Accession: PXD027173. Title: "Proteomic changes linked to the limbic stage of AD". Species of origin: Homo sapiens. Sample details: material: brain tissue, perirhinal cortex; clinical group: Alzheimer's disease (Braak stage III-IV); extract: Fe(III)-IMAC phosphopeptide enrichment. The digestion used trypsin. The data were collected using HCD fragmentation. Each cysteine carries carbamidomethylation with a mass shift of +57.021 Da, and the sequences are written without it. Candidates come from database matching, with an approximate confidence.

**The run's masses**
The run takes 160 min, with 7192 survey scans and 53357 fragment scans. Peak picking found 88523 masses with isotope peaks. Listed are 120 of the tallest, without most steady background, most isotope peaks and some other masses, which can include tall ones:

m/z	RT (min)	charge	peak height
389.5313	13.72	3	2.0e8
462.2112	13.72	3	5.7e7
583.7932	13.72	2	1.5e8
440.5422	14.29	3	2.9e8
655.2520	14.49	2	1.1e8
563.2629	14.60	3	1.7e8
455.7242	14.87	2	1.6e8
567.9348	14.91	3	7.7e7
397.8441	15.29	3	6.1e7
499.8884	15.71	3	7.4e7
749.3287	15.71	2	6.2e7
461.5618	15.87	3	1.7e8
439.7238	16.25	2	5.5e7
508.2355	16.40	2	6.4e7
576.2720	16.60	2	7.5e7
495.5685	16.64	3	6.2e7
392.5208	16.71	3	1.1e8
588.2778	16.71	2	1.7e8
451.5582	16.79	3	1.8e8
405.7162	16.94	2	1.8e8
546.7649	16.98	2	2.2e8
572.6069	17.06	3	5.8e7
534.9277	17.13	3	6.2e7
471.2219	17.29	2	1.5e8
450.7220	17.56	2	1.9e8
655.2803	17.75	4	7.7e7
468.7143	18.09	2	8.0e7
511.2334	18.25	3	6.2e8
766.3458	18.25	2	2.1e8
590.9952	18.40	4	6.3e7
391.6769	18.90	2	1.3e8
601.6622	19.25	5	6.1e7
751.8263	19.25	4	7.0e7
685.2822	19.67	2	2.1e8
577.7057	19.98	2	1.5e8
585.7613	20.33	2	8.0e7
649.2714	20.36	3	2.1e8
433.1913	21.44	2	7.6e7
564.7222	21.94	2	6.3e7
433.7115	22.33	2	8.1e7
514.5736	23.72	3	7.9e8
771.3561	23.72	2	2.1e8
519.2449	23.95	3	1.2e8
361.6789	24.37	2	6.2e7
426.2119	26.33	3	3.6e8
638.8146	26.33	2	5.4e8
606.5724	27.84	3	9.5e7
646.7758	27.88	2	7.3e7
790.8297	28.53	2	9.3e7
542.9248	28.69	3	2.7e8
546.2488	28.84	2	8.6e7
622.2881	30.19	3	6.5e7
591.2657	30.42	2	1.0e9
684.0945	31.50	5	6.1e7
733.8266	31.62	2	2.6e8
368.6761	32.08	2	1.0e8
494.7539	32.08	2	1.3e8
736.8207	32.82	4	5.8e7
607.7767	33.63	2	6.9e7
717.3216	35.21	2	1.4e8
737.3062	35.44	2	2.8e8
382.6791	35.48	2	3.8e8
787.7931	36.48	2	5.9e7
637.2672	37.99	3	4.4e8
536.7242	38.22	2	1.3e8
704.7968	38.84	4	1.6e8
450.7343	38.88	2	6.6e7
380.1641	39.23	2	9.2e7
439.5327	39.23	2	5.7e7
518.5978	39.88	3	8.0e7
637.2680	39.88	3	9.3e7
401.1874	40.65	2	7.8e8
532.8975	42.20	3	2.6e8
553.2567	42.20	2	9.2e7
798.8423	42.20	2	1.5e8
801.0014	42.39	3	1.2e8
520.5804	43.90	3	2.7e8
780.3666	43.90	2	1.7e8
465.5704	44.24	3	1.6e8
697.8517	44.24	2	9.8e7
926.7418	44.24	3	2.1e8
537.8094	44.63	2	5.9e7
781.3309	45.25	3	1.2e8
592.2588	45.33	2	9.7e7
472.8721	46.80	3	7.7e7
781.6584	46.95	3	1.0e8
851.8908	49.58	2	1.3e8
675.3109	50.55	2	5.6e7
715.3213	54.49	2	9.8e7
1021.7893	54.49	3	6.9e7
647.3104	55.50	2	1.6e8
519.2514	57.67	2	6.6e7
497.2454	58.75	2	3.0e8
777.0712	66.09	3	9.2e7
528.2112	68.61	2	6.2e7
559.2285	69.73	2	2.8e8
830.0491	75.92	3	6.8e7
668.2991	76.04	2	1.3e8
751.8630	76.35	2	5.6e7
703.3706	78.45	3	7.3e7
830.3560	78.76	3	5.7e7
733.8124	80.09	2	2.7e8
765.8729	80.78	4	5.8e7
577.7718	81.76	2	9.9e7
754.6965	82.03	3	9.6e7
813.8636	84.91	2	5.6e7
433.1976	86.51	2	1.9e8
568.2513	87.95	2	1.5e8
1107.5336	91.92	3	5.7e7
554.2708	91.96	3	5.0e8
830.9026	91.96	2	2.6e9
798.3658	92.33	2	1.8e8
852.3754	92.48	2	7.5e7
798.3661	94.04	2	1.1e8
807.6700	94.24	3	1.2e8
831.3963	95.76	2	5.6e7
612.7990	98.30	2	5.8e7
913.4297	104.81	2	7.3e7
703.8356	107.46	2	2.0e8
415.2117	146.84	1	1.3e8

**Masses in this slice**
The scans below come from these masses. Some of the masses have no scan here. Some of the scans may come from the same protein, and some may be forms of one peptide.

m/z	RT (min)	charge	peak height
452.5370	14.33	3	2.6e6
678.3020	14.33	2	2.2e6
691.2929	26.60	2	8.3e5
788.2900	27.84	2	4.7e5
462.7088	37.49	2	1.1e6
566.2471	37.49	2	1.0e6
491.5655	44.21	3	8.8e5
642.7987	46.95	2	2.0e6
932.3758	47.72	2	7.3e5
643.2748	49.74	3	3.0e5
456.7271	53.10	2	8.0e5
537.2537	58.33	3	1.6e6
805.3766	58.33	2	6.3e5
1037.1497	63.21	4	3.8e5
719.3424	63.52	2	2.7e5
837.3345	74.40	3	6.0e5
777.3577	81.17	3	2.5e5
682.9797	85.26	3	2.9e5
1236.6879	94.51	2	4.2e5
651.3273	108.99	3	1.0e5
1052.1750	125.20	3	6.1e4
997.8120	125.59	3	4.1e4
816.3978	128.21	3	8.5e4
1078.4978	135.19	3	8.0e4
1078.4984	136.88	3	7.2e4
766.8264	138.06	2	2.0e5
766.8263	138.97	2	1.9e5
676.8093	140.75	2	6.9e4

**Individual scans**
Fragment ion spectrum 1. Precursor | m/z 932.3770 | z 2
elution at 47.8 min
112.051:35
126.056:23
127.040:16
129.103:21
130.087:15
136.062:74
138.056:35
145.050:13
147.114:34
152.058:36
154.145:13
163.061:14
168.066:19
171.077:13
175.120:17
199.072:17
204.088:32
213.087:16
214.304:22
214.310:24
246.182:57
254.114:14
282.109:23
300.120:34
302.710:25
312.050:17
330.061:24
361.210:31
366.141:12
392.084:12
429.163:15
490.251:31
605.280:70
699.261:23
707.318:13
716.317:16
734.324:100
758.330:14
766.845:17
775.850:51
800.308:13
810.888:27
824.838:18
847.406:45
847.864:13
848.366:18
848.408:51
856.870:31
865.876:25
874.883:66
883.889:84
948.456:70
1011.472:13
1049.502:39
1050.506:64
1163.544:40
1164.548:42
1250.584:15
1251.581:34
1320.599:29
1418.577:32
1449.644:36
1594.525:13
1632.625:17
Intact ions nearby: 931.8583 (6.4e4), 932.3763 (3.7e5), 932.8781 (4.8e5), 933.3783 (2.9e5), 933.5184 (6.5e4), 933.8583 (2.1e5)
Annotated peaks: 129.103 [y1-H2O+], 130.087 [y1-NH3+], 147.114 [y1+], 199.072 [b2-H2O+], 246.182 [y2+], 300.120 [b3-H3PO4+], 361.210 [y3+], 429.163 [b4-H3PO4+], 490.251 [y4+], 605.280 [y5+], 716.317 [y6-H2O+], 734.324 [y6+], 847.406 [y7+], 948.456 [y8+], 1049.502 [y9+], 1163.544 [y10+], 1164.548 [y10+ iso1], 1250.584 [y11+]
Sequence: EST[Phospho]ESSNTTIEDEDVK
Conf.: 0.40
Runners-up: ES[Phospho]TESSNTTIEDEDVK (confidence 0.30); ESTES[Phospho]SNTTIEDEDVK (confidence 0.30)

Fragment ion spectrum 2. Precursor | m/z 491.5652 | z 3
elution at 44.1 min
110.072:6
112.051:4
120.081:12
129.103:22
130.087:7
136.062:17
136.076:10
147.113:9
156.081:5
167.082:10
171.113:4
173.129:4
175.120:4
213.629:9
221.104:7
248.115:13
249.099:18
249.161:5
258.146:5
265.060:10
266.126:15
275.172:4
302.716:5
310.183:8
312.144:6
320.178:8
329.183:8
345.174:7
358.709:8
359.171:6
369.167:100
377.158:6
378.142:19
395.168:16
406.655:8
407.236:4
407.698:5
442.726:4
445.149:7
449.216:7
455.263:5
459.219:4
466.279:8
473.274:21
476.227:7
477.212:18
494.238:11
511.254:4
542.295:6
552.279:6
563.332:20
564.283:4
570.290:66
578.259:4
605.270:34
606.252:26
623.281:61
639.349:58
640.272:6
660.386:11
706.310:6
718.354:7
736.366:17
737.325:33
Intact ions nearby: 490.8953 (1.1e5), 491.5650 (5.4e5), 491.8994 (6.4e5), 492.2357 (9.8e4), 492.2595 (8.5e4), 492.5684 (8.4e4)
Annotated peaks: 110.072 [imm. H], 129.103 [y1-H2O+], 130.087 [y1-NH3+], 147.113 [y1+], 248.115 [b2-H2O+], 249.099 [b2-NH3+], 258.146 [y2-NH3+], 265.060 [PS[Phospho] internal], 266.126 [b2+], 275.172 [y2+], 312.144 [b5++], 320.178 [y6-H3PO4++], 369.167 [y6++], 377.158 [b3-H2O+], 378.142 [b3-NH3+], 395.168 [b3+], 455.263 [y4-H2O+], 473.274 [y4+], 476.227 [b4-H2O+], 477.212 [b4-NH3+], 494.238 [b4+], 542.295 [y5-H3PO4+], 605.270 [b5-H2O+], 606.252 [b5-NH3+], 623.281 [b5+], 639.349 [y6-H3PO4+], 640.272 [y5+], 718.354 [b6-H2O+], 736.366 [b6+], 737.325 [y6+]
Sequence: QHEVEIPS[Phospho]PTQK
Conf.: 0.99
Runners-up: nothing close

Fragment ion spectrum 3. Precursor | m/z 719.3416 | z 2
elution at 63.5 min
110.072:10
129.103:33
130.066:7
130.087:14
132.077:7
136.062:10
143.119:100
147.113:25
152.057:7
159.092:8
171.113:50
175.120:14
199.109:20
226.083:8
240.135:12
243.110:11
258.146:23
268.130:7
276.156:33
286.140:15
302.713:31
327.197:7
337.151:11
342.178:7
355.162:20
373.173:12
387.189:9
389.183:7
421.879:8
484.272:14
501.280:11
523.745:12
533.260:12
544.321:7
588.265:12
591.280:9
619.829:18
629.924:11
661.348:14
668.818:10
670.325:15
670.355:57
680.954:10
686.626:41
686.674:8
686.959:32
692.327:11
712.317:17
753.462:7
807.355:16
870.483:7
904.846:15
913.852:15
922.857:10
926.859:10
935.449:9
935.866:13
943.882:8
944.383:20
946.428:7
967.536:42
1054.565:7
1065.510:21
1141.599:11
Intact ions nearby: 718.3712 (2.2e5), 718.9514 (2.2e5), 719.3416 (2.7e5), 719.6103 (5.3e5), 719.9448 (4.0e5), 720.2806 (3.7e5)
Annotated peaks: 171.113 [a2+], 175.120 [y1+], 199.109 [b2+], 258.146 [a3+], 268.130 [b3-H2O+], 286.140 [b3+], 355.162 [b4-H2O+], 373.173 [b4+], 484.272 [y9-H3PO4++], 533.260 [y9++], 544.321 [y4+], 619.829 [y12-H3PO4++], 668.818 [y12++], 670.355 [precursor-H3PO4++], 870.483 [y8-H3PO4+], 967.536 [y9-H3PO4+], 1054.565 [y10-H3PO4+], 1065.510 [y9+], 1141.599 [y11-H3PO4+]
Sequence: TPSSPSLGS[Phospho]LQQR
Conf.: 0.95
Runners-up: nothing close

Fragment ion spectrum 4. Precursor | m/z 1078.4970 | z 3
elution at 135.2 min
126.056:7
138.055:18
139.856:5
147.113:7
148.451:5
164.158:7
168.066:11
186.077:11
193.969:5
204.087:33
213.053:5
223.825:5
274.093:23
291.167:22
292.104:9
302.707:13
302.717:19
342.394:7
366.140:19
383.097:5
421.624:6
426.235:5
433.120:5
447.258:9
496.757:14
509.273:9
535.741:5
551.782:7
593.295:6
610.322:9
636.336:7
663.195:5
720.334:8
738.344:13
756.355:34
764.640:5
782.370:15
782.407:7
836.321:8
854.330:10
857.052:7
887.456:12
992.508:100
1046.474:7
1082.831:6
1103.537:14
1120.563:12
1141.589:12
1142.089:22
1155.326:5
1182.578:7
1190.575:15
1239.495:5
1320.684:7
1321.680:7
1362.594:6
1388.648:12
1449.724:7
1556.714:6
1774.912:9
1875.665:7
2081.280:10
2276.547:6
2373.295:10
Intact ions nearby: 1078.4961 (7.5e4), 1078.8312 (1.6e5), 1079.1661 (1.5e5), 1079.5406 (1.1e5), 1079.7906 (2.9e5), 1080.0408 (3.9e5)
Annotated peaks: 147.113 [y1+], 291.167 [y3+], 383.097 [b3+], 426.235 [SLQP internal], 447.258 [y5+], 496.757 [y10++], 551.782 [y11-H2O++], 593.295 [y6-NH3+], 610.322 [y6+], 756.355 [b8-H3PO4+], 782.370 [y8+], 836.321 [b8-H2O+], 854.330 [b8+], 887.456 [y17++], 992.508 [y10+], 1103.537 [y11-NH3+], 1120.563 [y11+], 1141.589 [y23-H3PO4++], 1142.089 [y23-H3PO4++ iso1], 1190.575 [y23++], 1320.684 [y13+], 1321.680 [y13+ iso1], 1362.594 [b14-H3PO4+], 1449.724 [y14+]
Sequence: SNT[Phospho]PTSSVPSAAVT[Phospho]PLNESLQPLGDYGVGSK
Conf.: 0.40
Runners-up: S[Phospho]NTPTSSVPSAAVT[Phospho]PLNESLQPLGDYGVGSK (confidence 0.25); SNT[Phospho]PTSSVPS[Phospho]AAVTPLNESLQPLGDYGVGSK (confidence 0.15); S[Phospho]NTPTSSVPS[Phospho]AAVTPLNESLQPLGDYGVGSK (confidence 0.05)

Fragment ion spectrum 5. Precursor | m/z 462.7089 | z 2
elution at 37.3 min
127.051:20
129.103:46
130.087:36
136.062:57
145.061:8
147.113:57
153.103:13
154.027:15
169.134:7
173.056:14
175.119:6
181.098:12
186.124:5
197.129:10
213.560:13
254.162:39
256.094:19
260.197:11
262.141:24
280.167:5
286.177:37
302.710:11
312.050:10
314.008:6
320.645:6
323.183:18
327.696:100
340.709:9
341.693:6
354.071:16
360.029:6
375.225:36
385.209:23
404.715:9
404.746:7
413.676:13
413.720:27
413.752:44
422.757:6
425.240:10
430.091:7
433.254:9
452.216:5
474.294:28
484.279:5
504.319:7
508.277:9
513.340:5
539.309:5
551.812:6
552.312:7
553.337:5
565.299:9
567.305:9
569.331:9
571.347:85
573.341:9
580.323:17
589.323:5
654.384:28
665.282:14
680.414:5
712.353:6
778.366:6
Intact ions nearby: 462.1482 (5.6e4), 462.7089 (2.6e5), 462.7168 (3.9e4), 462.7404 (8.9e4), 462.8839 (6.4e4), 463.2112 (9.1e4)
Annotated peaks: 129.103 [y1-H2O+], 130.087 [y1-NH3+], 145.061 [a2+], 147.113 [y1+], 169.134 [PV-CO internal], 173.056 [b2+], 197.129 [PV internal], 256.094 [b3-H3PO4+], 262.141 [y2+], 286.177 [y5++], 327.696 [y6-H3PO4++], 354.071 [b3+], 375.225 [y3+], 385.209 [y7-H3PO4++], 413.720 [precursor-H3PO4++], 425.240 [PVLD internal], 452.216 [b5-H3PO4+], 474.294 [y4+], 553.337 [y5-H2O+], 565.299 [b6-H3PO4+], 571.347 [y5+], 654.384 [y6-H3PO4+]
Sequence: GDT[Phospho]PVLDK
Conf.: 0.99
Runners-up: nothing close

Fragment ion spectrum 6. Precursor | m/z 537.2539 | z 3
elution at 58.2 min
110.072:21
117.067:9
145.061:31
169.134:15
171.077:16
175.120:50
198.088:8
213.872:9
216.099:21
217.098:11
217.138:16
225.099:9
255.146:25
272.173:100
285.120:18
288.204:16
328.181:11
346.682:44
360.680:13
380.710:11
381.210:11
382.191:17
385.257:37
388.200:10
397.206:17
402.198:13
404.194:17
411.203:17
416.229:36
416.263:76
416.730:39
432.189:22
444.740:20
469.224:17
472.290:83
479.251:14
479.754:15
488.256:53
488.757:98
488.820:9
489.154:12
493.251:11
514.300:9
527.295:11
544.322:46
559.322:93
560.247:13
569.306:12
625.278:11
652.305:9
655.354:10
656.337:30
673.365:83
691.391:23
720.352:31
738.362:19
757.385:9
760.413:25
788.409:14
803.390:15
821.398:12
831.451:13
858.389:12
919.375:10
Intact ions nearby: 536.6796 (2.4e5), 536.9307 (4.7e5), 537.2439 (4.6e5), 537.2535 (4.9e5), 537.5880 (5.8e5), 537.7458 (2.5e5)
Annotated peaks: 110.072 [imm. H], 175.120 [y1+], 217.138 [a2+], 255.146 [y2-NH3+], 272.173 [y2+], 328.181 [y6-H2O++], 382.191 [b3+], 385.257 [y3+], 402.198 [NSSI internal], 469.224 [b4+], 472.290 [y4+], 559.322 [y5+], 625.278 [b6-H3PO4+], 655.354 [y6-H2O+], 656.337 [y6-NH3+], 673.365 [y6+], 738.362 [b7-H3PO4+], 757.385 [y7-NH3+], 919.375 [b8-H2O+]
Sequence: LMHSSS[Phospho]LTNSSIPR
Conf.: 0.55
Runners-up: LMHSS[Phospho]SLTNSSIPR (confidence 0.40)

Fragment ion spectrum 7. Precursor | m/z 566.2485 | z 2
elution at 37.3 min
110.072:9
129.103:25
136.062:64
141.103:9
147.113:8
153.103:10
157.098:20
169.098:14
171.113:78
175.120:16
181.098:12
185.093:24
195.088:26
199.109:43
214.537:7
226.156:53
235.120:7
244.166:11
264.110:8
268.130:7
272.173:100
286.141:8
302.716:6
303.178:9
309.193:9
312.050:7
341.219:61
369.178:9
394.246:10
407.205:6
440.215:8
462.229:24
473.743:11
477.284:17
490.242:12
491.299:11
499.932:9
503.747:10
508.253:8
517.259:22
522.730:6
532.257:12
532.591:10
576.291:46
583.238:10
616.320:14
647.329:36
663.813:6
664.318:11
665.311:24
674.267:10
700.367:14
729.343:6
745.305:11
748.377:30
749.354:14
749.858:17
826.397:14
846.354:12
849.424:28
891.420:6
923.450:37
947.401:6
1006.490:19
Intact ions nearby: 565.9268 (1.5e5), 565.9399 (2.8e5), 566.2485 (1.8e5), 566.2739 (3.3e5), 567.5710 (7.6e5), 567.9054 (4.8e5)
Annotated peaks: 157.098 [a2+], 175.120 [y1+], 185.093 [b2+], 268.130 [b3-H2O+], 286.141 [b3+], 303.178 [y2+], 369.178 [b4-H2O+], 440.215 [b5-H2O+], 473.743 [y9-H3PO4++], 517.259 [precursor-H3PO4++], 522.730 [y9++], 576.291 [y5-H3PO4+], 647.329 [y6-H3PO4+], 674.267 [y5+], 745.305 [y6+], 748.377 [y7-H3PO4+], 846.354 [y7+], 849.424 [y8-H3PO4+], 947.401 [y8+]
Sequence: SPTTAGFS[Phospho]QR
Conf.: 0.99
Runners-up: nothing close

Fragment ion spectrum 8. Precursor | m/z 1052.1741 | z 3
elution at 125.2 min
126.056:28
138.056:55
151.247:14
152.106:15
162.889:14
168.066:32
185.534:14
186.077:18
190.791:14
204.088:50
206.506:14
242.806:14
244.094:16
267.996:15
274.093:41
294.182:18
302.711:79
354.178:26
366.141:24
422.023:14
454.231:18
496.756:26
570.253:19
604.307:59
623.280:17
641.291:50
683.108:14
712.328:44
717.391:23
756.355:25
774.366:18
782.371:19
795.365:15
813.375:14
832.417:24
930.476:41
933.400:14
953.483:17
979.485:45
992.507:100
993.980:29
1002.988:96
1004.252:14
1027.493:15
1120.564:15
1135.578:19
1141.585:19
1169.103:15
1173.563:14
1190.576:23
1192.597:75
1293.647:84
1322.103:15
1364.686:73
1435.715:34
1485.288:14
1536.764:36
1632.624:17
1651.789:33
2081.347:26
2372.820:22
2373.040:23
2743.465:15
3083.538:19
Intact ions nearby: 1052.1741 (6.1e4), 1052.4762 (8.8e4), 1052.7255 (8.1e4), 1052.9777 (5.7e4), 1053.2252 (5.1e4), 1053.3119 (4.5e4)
Annotated peaks: 496.756 [y10++], 570.253 [b6-H2O+], 756.355 [b8-H2O+], 774.366 [b8+], 782.371 [y8+], 992.507 [y10+], 1027.493 [y19++], 1120.564 [y11+], 1141.585 [y23-H3PO4++], 1190.576 [y23++]
Sequence: SNTPTSSVPSAAVTPLNES[Phospho]LQPLGDYGVGSK via the M+1 peak
Conf.: 0.35
Runners-up: SNTPTSSVPSAAVT[Phospho]PLNESLQPLGDYGVGSK via the M+1 peak (confidence 0.20)

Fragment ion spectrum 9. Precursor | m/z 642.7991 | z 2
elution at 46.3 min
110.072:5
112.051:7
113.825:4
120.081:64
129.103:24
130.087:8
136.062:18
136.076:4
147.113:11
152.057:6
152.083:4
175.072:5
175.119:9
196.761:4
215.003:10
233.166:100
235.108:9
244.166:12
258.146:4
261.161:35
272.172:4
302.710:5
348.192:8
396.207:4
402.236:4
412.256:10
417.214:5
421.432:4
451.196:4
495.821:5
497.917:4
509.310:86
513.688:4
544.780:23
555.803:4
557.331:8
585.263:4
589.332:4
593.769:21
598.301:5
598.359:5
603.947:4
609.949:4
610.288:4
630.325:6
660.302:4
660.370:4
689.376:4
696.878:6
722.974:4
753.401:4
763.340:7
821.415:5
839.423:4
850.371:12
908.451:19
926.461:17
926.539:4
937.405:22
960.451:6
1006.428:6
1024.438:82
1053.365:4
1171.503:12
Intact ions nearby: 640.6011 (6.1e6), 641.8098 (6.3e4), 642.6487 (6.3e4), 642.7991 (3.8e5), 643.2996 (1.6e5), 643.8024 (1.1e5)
Annotated peaks: 120.081 [imm. F], 129.103 [y1-H2O+], 130.087 [y1-NH3+], 147.113 [y1+], 175.072 [SS internal], 233.166 [a2+], 235.108 [FS internal], 261.161 [b2+], 348.192 [b3+], 412.256 [y4+], 417.214 [b4-H2O+], 509.310 [y5+], 763.340 [y7+], 839.423 [y9-H3PO4+], 850.371 [y8+], 926.461 [y10-H3PO4+], 937.405 [y9+], 1006.428 [y10-H2O+], 1024.438 [y10+], 1171.503 [y11+]
Sequence: LFSSSSS[Phospho]PPPAK
Conf.: 0.70
Runners-up: LFSSSS[Phospho]SPPPAK (confidence 0.25)

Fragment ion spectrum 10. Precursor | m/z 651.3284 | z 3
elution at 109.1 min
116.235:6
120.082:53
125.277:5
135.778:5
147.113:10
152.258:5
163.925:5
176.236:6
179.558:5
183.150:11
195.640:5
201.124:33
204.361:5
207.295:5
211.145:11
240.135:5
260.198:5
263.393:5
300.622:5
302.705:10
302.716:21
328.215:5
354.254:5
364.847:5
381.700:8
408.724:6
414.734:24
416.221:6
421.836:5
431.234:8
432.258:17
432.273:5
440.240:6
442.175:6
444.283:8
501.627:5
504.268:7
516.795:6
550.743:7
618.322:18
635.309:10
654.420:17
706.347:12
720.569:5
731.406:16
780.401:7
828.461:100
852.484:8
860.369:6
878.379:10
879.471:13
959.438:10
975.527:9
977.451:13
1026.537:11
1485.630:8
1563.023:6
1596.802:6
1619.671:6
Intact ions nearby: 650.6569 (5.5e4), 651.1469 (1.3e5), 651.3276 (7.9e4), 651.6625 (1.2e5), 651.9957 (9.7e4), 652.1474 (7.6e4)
Annotated peaks: 120.082 [imm. F], 183.150 [PL-CO internal], 201.124 [TV internal], 211.145 [PL internal], 414.734 [y8++], 432.258 [y4+], 440.240 [b8-H3PO4++], 618.322 [y6+], 731.406 [y7+], 780.401 [b7-H3PO4+], 828.461 [y8+], 860.369 [b7-H2O+], 878.379 [b7+], 879.471 [b8-H3PO4+], 959.438 [b8-H2O+], 975.527 [y9+], 977.451 [b8+], 1026.537 [b9-H3PO4+]
Sequence: ERPTS[Phospho]LNVFPLADGTVR
Conf.: 0.60
Runners-up: ERPT[Phospho]SLNVFPLADGTVR (confidence 0.30)

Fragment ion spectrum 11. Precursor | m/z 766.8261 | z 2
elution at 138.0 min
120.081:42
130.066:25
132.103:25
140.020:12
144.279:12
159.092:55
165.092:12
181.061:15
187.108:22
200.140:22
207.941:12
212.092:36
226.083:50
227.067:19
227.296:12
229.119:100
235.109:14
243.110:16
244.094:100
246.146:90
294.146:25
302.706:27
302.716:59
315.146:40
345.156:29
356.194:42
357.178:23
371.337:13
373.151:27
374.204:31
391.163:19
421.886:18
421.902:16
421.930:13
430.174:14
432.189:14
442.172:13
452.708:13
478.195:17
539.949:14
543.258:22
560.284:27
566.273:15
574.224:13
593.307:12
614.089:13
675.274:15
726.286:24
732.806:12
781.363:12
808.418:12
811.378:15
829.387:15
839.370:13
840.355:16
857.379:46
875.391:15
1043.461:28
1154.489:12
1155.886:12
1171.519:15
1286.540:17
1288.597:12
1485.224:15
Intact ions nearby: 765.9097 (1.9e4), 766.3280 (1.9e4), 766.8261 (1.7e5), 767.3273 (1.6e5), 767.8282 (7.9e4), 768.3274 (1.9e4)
Annotated peaks: 120.081 [imm. F], 132.103 [y1+], 159.092 [imm. W], 226.083 [b2-H2O+], 227.067 [b2-NH3+], 229.119 [y2-NH3+], 235.109 [FS internal], 243.110 [QN internal], 244.094 [b2+], 246.146 [y2+], 315.146 [WQ internal], 356.194 [y3-H2O+], 357.178 [y3-NH3+], 373.151 [b3-H2O+], 374.204 [y3+], 391.163 [b3+], 478.195 [b4+], 543.258 [y4-NH3+], 560.284 [y4+], 574.224 [b6-H2O+], 675.274 [b7-H2O+], 875.391 [b9-H3PO4+]
Sequence: ENFSGGTS[Phospho]LWQNI
Conf.: 0.80
Runners-up: ENFSGGT[Phospho]SLWQNI (confidence 0.15)

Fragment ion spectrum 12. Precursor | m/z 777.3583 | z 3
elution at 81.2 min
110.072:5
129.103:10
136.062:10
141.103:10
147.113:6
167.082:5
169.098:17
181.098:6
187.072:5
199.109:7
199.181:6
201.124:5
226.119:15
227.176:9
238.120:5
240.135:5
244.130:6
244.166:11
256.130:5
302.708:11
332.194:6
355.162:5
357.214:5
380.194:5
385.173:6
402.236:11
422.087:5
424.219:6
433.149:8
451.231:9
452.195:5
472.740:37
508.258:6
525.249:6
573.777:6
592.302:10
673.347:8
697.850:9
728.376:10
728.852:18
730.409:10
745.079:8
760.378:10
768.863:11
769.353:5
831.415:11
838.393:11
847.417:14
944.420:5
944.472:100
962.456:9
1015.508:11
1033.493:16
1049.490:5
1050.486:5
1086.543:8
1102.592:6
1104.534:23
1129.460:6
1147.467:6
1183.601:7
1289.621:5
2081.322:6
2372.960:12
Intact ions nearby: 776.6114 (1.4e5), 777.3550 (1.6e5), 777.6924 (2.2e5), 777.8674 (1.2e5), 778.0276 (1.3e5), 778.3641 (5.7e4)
Annotated peaks: 129.103 [y1-H2O+], 141.103 [PA-CO internal], 147.113 [y1+], 169.098 [PA internal], 187.072 [EG internal], 226.119 [b3-H2O+], 238.120 [PAS-H2O internal], 240.135 [PAA internal], 244.130 [b3+], 256.130 [PAS internal], 332.194 [y3+], 355.162 [PAEG internal], 357.214 [b4+], 385.173 [PASE internal], 472.740 [y9++], 508.258 [y10++], 592.302 [y12++], 697.850 [y15++], 838.393 [b9-H3PO4+], 847.417 [y8+], 944.472 [y9+], 1015.508 [y10+], 1049.490 [b12-H3PO4+], 1050.486 [b12-H3PO4+ iso1], 1086.543 [y11+], 1129.460 [b12-H2O+], 1147.467 [b12+], 1183.601 [y12+]
Sequence: GSVLDS[Phospho]PAEGPGPAAPASEVEGQK
Conf.: 0.90
Runners-up: nothing close

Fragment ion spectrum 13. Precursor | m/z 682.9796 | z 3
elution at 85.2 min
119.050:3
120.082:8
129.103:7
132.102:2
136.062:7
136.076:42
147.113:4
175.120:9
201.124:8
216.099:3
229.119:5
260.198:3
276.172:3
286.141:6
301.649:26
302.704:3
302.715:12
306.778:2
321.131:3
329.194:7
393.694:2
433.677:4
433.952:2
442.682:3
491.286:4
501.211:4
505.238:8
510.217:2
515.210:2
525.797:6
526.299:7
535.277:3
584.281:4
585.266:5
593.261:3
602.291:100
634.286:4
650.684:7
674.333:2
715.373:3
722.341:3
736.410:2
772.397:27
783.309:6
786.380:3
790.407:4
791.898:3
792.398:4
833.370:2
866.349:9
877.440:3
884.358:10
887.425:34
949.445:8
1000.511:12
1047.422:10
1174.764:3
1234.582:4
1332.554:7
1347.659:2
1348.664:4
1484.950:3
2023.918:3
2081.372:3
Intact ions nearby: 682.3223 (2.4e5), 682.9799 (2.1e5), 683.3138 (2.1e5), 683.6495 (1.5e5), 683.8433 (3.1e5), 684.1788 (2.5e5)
Annotated peaks: 120.082 [imm. F], 136.076 [imm. Y], 175.120 [y1+], 201.124 [ID-CO internal], 216.099 [NT internal], 229.119 [ID internal], 276.172 [b2+], 286.141 [IDG internal], 301.649 [y5++], 393.694 [b7-H3PO4++], 433.677 [b7-H2O++], 442.682 [b7++], 505.238 [y4+], 515.210 [b8-H2O++], 584.281 [y5-H2O+], 585.266 [y5-NH3+], 602.291 [y5+], 674.333 [b12-H3PO4++], 715.373 [y6+], 772.397 [y7+], 783.309 [b6+], 786.380 [b7-H3PO4+], 866.349 [b7-H2O+], 884.358 [b7+], 887.425 [y8+], 949.445 [b8-H3PO4+], 1000.511 [y9+], 1047.422 [b8+], 1234.582 [b11-H3PO4+], 1332.554 [b11+], 1347.659 [b12-H3PO4+], 1348.664 [b12-H3PO4+ iso1]
Sequence: KFS[Phospho]EPNTYIDGLPSQDR
Conf.: 0.99
Runners-up: nothing close

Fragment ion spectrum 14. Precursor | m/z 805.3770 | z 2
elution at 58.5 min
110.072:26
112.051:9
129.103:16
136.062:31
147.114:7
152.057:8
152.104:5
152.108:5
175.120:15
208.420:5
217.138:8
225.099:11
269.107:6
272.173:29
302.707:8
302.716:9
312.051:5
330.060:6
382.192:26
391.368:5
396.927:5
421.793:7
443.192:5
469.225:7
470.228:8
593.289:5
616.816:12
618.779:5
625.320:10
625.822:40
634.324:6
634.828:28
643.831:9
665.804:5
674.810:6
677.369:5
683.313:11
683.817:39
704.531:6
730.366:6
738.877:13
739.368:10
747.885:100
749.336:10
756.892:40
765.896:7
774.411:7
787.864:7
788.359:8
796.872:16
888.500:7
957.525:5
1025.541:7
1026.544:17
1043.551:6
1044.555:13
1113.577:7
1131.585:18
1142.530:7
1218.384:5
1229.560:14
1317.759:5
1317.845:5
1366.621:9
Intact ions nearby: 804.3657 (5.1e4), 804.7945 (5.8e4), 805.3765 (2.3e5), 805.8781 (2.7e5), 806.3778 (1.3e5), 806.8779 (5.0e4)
Annotated peaks: 110.072 [imm. H], 175.120 [y1+], 217.138 [a2+], 272.173 [y2+], 382.192 [b3+], 469.225 [b4+], 634.324 [y12-H3PO4++], 683.313 [y12++], 774.411 [y7+], 1043.551 [y10-H3PO4+]
Sequence: LMHSS[Phospho]SLTNSSIPR
Conf.: 0.50
Runners-up: LMHSSS[Phospho]LTNSSIPR (confidence 0.35)

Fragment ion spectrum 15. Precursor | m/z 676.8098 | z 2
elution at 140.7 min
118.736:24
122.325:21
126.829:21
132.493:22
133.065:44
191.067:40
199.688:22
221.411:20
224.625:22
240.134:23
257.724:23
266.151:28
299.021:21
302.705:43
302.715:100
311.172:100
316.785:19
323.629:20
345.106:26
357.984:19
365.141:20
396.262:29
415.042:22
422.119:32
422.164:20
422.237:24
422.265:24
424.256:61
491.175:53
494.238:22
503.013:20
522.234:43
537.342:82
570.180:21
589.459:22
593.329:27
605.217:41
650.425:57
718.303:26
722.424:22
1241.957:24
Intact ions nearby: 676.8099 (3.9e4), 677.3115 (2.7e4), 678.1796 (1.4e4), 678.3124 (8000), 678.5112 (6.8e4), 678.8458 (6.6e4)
Annotated peaks: 191.067 [y2+], 240.134 [b3-H3PO4+], 311.172 [b4-H3PO4+], 345.106 [y4-H2O+], 424.256 [b5-H3PO4+], 491.175 [y5+], 494.238 [a5+], 522.234 [b5+], 537.342 [b6-H3PO4+], 605.217 [y6+], 650.425 [b7-H3PO4+], 718.303 [y7+]
Sequence: GIS[Phospho]ALLLNQGDGD
Conf.: 0.99
Runners-up: nothing close

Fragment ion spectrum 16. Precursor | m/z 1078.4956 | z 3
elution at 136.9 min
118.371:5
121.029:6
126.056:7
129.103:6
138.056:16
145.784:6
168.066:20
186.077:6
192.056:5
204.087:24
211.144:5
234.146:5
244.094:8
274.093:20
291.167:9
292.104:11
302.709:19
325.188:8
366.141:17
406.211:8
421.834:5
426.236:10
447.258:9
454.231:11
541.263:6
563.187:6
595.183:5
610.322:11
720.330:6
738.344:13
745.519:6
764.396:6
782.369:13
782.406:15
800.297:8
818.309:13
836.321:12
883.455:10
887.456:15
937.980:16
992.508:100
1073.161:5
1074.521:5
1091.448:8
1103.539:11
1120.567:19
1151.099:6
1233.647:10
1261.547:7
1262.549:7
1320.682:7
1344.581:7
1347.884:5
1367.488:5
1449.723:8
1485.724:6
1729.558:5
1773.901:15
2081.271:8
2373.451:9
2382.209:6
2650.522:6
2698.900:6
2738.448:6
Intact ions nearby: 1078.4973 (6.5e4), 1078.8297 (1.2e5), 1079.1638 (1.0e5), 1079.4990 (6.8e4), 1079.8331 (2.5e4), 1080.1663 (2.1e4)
Annotated peaks: 129.103 [y1-H2O+], 211.144 [PL internal], 234.146 [y2+], 244.094 [NE internal], 291.167 [y3+], 325.188 [PLN internal], 426.236 [TPLN internal], 447.258 [y5+], 454.231 [PLNE internal], 541.263 [PLNES internal], 563.187 [b5-H3PO4+], 610.322 [y6+], 782.369 [y8+], 836.321 [b8-H3PO4+], 887.456 [y17++], 937.980 [y18++], 992.508 [y10+], 1091.448 [b11-H3PO4+], 1103.539 [y11-NH3+], 1120.567 [y11+], 1233.647 [y12+], 1261.547 [b13-H3PO4+], 1262.549 [b13-H3PO4+ iso1], 1320.682 [y13+], 1449.723 [y14+], 1773.901 [y17+], 2382.209 [y24-NH3+]
Sequence: S[Phospho]NT[Phospho]PTSSVPSAAVTPLNESLQPLGDYGVGSK
Conf.: 0.35
Runners-up: SNT[Phospho]PTSS[Phospho]VPSAAVTPLNESLQPLGDYGVGSK (confidence 0.15); S[Phospho]NTPTSS[Phospho]VPSAAVTPLNESLQPLGDYGVGSK (confidence 0.10); SNT[Phospho]PT[Phospho]SSVPSAAVTPLNESLQPLGDYGVGSK (confidence 0.05)

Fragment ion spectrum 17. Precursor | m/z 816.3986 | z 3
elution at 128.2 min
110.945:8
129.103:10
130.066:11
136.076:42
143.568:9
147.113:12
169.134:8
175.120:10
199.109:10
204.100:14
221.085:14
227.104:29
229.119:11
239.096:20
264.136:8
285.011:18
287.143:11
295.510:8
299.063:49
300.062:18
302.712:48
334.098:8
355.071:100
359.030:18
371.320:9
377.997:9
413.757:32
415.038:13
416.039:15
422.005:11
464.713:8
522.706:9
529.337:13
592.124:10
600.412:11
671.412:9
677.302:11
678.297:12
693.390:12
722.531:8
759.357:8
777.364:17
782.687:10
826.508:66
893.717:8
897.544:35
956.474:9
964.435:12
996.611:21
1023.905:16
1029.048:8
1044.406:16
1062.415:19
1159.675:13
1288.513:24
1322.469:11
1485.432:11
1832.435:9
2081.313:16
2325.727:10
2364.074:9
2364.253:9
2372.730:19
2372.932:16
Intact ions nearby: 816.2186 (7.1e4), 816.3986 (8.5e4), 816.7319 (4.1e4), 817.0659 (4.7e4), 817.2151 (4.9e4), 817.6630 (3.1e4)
Annotated peaks: 129.103 [y1-H2O+], 136.076 [imm. Y], 147.113 [y1+], 413.757 [y7++], 522.706 [b8-H2O++], 600.412 [y5+], 677.302 [b11-H3PO4++], 693.390 [y12++], 826.508 [y7+], 897.544 [y8+], 964.435 [b8-H3PO4+], 996.611 [y9+], 1044.406 [b8-H2O+], 1062.415 [b8+], 1159.675 [y10+], 1288.513 [b10+]
Sequence: KTWT[Phospho]FCGTPEYVAPEIILNK
Conf.: 0.45
Runners-up: KT[Phospho]WTFCGTPEYVAPEIILNK (confidence 0.40)

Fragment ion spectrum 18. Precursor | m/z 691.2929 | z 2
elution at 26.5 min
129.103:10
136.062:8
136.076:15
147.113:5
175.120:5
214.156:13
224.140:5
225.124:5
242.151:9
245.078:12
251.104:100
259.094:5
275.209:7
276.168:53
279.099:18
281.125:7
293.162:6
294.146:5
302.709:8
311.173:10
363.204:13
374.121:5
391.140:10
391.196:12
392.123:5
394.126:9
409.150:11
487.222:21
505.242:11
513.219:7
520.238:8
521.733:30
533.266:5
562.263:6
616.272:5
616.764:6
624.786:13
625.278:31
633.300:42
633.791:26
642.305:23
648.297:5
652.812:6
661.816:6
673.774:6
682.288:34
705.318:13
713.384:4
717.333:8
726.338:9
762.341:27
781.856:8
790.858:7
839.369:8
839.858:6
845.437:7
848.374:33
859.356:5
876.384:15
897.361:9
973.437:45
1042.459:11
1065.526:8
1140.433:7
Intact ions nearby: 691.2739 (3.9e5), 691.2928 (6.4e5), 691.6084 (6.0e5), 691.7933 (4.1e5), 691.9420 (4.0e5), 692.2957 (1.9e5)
Annotated peaks: 175.120 [y1+], 214.156 [a2+], 224.140 [b2-H2O+], 225.124 [b2-NH3+], 242.151 [b2+], 245.078 [ED internal], 276.168 [y2+], 311.173 [b3-H3PO4+], 391.140 [b3-H2O+], 391.196 [y3+], 392.123 [b3-NH3+], 409.150 [b3+], 487.222 [y9++], 520.238 [y4+], 521.733 [y10-H3PO4++], 642.305 [precursor-H3PO4++], 648.297 [y5+], 682.288 [precursor-H2O++], 705.318 [y6+], 762.341 [y7+], 859.356 [y8-NH3+], 876.384 [y8+], 973.437 [y9+], 1042.459 [y10-H3PO4+], 1140.433 [y10+]
Sequence: QLS[Phospho]PNGGQEDTR
Conf.: 0.99
Runners-up: nothing close

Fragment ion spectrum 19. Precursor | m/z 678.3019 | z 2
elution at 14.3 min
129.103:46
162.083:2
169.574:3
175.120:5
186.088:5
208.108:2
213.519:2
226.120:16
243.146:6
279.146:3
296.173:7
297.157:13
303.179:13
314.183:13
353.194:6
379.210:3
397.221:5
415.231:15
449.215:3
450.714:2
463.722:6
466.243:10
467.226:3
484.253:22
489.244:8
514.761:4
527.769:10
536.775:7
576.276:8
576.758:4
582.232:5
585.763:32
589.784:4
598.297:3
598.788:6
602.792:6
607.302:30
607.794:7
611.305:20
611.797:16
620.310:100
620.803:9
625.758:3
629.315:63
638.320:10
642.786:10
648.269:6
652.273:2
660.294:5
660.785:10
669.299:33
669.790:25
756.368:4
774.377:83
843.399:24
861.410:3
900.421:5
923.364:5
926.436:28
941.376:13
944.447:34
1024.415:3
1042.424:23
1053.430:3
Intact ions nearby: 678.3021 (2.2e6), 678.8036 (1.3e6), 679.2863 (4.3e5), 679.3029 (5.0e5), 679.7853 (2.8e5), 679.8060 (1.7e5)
Annotated peaks: 175.120 [y1+], 186.088 [b2+], 243.146 [NK internal], 296.173 [b3-H2O+], 297.157 [b3-NH3+], 303.179 [y3+], 314.183 [b3+], 397.221 [b4-H2O+], 415.231 [b4+], 484.253 [b5-H3PO4+], 489.244 [y5+], 536.775 [y11-H3PO4++], 576.276 [y6+], 576.758 [y11-H2O++], 582.232 [b5+], 585.763 [y11++], 629.315 [precursor-H3PO4++], 642.786 [y12++], 660.294 [y7-NH3+], 669.299 [precursor-H2O++], 669.790 [precursor-NH3++], 756.368 [y8-H2O+], 774.377 [y8+], 843.399 [y9-H3PO4+], 923.364 [y9-H2O+], 941.376 [y9+], 944.447 [y10-H3PO4+], 1024.415 [y10-H2O+], 1042.424 [y10+], 1053.430 [b10+]
Sequence: ANKTS[Phospho]PTSGEGAR
Conf.: 0.99
Runners-up: nothing close

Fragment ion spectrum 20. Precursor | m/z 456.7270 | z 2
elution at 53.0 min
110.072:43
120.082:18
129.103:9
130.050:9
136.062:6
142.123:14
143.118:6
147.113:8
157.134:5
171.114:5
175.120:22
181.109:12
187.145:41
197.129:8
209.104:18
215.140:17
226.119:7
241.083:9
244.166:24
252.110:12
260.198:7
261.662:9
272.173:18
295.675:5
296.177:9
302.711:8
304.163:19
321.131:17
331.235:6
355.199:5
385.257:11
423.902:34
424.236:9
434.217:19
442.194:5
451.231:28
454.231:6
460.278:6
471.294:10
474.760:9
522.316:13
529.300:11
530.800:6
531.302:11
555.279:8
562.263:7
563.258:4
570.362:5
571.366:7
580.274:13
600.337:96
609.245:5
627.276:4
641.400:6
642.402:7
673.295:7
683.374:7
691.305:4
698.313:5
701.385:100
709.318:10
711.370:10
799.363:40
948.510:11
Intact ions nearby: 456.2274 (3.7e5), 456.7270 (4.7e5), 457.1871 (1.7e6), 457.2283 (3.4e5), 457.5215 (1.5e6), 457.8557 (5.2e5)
Annotated peaks: 129.103 [y1-H2O+], 147.113 [y1+], 187.145 [a2+], 197.129 [b2-H2O+], 215.140 [b2+], 260.198 [y2+], 331.235 [y3+], 355.199 [b4-H3PO4+], 460.278 [y4+], 529.300 [y5-H3PO4+], 555.279 [b6-H3PO4+], 600.337 [y6-H3PO4+], 627.276 [y5+], 698.313 [y6+], 701.385 [y7-H3PO4+], 799.363 [y7+]
Sequence: ITAS[Phospho]EALK
Conf.: 0.99
Runners-up: nothing close

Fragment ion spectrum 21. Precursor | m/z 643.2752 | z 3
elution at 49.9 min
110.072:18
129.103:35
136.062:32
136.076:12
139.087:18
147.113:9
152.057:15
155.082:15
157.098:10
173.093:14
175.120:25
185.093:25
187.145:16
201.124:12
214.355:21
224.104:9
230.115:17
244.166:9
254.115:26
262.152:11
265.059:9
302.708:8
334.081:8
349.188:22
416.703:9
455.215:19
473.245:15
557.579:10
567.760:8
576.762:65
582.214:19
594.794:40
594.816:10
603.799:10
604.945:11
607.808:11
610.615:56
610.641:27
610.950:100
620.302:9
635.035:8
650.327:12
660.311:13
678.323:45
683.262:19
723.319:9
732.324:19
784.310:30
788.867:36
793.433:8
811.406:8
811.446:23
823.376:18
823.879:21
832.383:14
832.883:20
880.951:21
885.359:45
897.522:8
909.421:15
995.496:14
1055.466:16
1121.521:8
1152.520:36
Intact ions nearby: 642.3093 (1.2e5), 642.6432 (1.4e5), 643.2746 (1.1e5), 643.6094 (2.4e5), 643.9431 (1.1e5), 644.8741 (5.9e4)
Annotated peaks: 110.072 [imm. H], 155.082 [PG internal], 157.098 [PS-CO internal], 175.120 [y1+], 185.093 [PS internal], 201.124 [SL internal], 254.115 [b3-H3PO4+], 262.152 [y2+], 265.059 [b2+], 334.081 [b3-H2O+], 416.703 [b9-H3PO4++], 473.245 [b10-H3PO4++], 567.760 [y10-H2O++], 576.762 [y10++], 582.214 [y4+], 610.615 [precursor-H3PO4+++], 610.950 [precursor-H3PO4+++ iso1], 678.323 [b7-H3PO4+], 683.262 [y5+], 723.319 [y13-H2O++], 732.324 [y13++], 784.310 [y6+], 788.867 [y14++], 823.376 [y15-H2O++], 823.879 [y15-H2O++ iso1], 832.383 [y15++], 832.883 [y15++ iso1], 885.359 [y7+], 1055.466 [y9+], 1152.520 [y10+]
Sequence: S[Phospho]PSLSSHPGLTTTCCSR
Conf.: 0.55
Runners-up: SPS[Phospho]LSSHPGLTTTCCSR (confidence 0.45)

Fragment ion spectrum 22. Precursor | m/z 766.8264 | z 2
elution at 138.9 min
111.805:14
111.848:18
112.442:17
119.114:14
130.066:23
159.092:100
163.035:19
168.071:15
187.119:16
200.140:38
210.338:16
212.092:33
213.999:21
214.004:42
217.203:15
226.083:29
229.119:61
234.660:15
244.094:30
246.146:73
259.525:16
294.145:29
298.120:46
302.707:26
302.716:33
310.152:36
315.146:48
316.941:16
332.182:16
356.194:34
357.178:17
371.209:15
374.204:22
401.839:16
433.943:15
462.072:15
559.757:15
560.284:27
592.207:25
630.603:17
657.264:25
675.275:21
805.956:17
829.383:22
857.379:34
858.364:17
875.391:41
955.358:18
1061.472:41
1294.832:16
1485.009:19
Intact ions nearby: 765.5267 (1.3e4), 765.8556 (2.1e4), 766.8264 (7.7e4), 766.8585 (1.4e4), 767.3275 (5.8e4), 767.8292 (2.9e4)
Annotated peaks: 159.092 [imm. W], 226.083 [b2-H2O+], 229.119 [y2-NH3+], 244.094 [b2+], 246.146 [y2+], 356.194 [y3-H2O+], 357.178 [y3-NH3+], 374.204 [y3+], 560.284 [y4+], 675.275 [b7-H3PO4+], 875.391 [b9-H3PO4+], 955.358 [b9-H2O+], 1061.472 [b10-H3PO4+]
Sequence: ENFS[Phospho]GGTSLWQNI
Conf.: 0.40
Runners-up: ENFSGGTS[Phospho]LWQNI (confidence 0.35); ENFSGGT[Phospho]SLWQNI (confidence 0.15)

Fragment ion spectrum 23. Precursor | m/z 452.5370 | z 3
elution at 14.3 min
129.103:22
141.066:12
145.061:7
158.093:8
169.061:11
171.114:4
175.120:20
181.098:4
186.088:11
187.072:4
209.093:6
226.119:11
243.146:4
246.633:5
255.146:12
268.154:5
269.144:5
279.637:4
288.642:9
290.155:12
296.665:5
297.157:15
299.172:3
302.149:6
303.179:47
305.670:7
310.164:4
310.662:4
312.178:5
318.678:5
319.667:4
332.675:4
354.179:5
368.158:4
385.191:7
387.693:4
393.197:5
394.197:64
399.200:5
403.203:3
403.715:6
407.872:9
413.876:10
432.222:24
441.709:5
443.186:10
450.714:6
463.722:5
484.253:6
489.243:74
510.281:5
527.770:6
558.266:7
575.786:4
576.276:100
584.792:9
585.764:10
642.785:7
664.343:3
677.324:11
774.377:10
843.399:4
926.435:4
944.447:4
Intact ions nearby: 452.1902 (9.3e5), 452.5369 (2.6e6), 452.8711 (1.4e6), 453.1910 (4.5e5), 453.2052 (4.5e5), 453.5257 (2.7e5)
Same neutral mass as scan 19, in a different charge state and at about the same time. Shared peaks include that scan's b2+, y1+, y3+, y5+, y6+, y8+, y11++ and y12++.
Annotated peaks: 145.061 [SG internal], 158.093 [a2+], 169.061 [b2-NH3+], 175.120 [y1+], 186.088 [b2+], 187.072 [GE internal], 243.146 [NK internal], 279.637 [y6-H2O++], 288.642 [y6++], 297.157 [b3-NH3+], 303.179 [y3+], 387.693 [y8++], 432.222 [y4+], 484.253 [b5-H3PO4+], 489.243 [y5+], 558.266 [y6-H2O+], 576.276 [y6+], 585.764 [y11++], 642.785 [y12++], 677.324 [y7+], 774.377 [y8+], 843.399 [y9-H3PO4+], 944.447 [y10-H3PO4+]
Sequence: ANKTS[Phospho]PTSGEGAR
Conf.: 0.90
Runners-up: ANKT[Phospho]SPTSGEGAR (confidence 0.05)

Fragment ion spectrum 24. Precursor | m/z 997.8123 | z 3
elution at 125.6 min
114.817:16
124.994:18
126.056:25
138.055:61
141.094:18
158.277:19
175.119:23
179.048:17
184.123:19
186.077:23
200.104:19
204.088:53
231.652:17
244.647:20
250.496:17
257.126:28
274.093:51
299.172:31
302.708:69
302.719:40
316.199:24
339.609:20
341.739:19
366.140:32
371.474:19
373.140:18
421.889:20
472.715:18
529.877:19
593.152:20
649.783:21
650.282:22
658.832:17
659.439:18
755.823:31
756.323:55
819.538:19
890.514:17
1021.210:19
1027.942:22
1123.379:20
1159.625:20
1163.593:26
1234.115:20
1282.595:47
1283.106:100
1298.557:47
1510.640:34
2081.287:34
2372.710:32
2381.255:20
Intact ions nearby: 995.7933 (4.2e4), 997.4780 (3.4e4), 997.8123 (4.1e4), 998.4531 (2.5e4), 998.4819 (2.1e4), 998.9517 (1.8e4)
Annotated peaks: 175.119 [y1+], 299.172 [b3+], 649.783 [y10++], 650.282 [y10++ iso1], 755.823 [y12++], 756.323 [y12++ iso1], 1027.942 [y17++], 1282.595 [y22++], 1283.106 [y22++ iso1], 1298.557 [y10+], 1510.640 [y12+]
Sequence: VAQQPLSLVGCEVVPDPSPDHLY[Phospho]SFR via the M+1 peak
Conf.: 0.50
Runners-up: nothing close

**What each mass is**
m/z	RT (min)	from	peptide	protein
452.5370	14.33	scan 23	ANKTS[Phospho]PTSGEGAR (site uncertain)	MAPK8IP3
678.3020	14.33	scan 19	ANKTS[Phospho]PTSGEGAR	MAPK8IP3
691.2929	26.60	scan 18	QLS[Phospho]PNGGQEDTR	MAPK8IP3
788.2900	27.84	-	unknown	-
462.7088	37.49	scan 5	GDT[Phospho]PVLDK	MAPK8IP3
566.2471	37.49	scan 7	SPTTAGFS[Phospho]QR	MAPK8IP3
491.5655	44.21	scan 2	QHEVEIPS[Phospho]PTQK	PDE4D
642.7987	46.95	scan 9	LFSSSSS[Phospho]PPPAK (site uncertain)	MAPK8IP3
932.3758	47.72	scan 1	EST[Phospho]ESSNTTIEDEDVK (site uncertain)	CAMK2D
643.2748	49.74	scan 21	S[Phospho]PSLSSHPGLTTTCCSR (site uncertain)	KCND3
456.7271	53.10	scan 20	ITAS[Phospho]EALK	CAMK2D
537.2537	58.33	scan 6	LMHSSS[Phospho]LTNSSIPR (site uncertain)	PDE4D
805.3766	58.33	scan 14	LMHSS[Phospho]SLTNSSIPR (site uncertain)	PDE4D
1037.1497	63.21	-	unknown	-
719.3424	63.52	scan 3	TPSSPSLGS[Phospho]LQQR	CLIP3
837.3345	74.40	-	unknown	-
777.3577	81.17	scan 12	GSVLDS[Phospho]PAEGPGPAAPASEVEGQK	MAPK8IP3
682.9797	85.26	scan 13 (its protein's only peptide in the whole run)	KFS[Phospho]EPNTYIDGLPSQDR	AFAP1L2 (rests on one peptide)
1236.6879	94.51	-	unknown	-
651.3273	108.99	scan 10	ERPTS[Phospho]LNVFPLADGTVR (site uncertain)	MAPK8IP3
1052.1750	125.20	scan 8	SNTPTSSVPSAAVTPLNES[Phospho]LQPLGDYGVGSK via the M+1 peak (only a guess)	MAPK8IP3, if the peptide is right
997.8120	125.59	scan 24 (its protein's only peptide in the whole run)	VAQQPLSLVGCEVVPDPSPDHLY[Phospho]SFR via the M+1 peak (uncertain)	AFAP1L2, if the peptide is right (rests on one peptide)
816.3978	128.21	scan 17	KTWT[Phospho]FCGTPEYVAPEIILNK (site uncertain)	PRKG1
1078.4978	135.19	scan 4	SNT[Phospho]PTSSVPSAAVT[Phospho]PLNESLQPLGDYGVGSK (site uncertain)	MAPK8IP3
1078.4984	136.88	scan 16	S[Phospho]NT[Phospho]PTSSVPSAAVTPLNESLQPLGDYGVGSK (only a guess)	MAPK8IP3, if the peptide is right
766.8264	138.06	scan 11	ENFSGGTS[Phospho]LWQNI (site uncertain)	CAMK2D
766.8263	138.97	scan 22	ENFS[Phospho]GGTSLWQNI (site uncertain)	CAMK2D
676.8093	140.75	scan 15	GIS[Phospho]ALLLNQGDGD	SLC8A2

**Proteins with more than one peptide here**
- Scans 1, 11, 20 and 22: 3 peptides of Calcium/calmodulin-dependent protein kinase type II subunit delta (CAMK2D, Q13557). These scans cover residues 261-268, 329-344 and 487-499 of its 499 residues.
- Scans 2, 6 and 14: 2 peptides of 3',5'-cyclic-AMP phosphodiesterase 4D (PDE4D, Q08499). These scans cover residues 341-352 and 370-383 of its 809 residues.
- Scans 4, 5, 7, 9, 10, 12, 18, 19 and 23: 8 peptides of C-Jun-amino-terminal kinase-interacting protein 3 (MAPK8IP3, Q9UPT6). These scans cover residues 203-219, 273-303, 579-590, 602-611, 674-685, 866-873, 1187-1199 and 1255-1278 of its 1336 residues. Scans 8 and 16 may belong here too.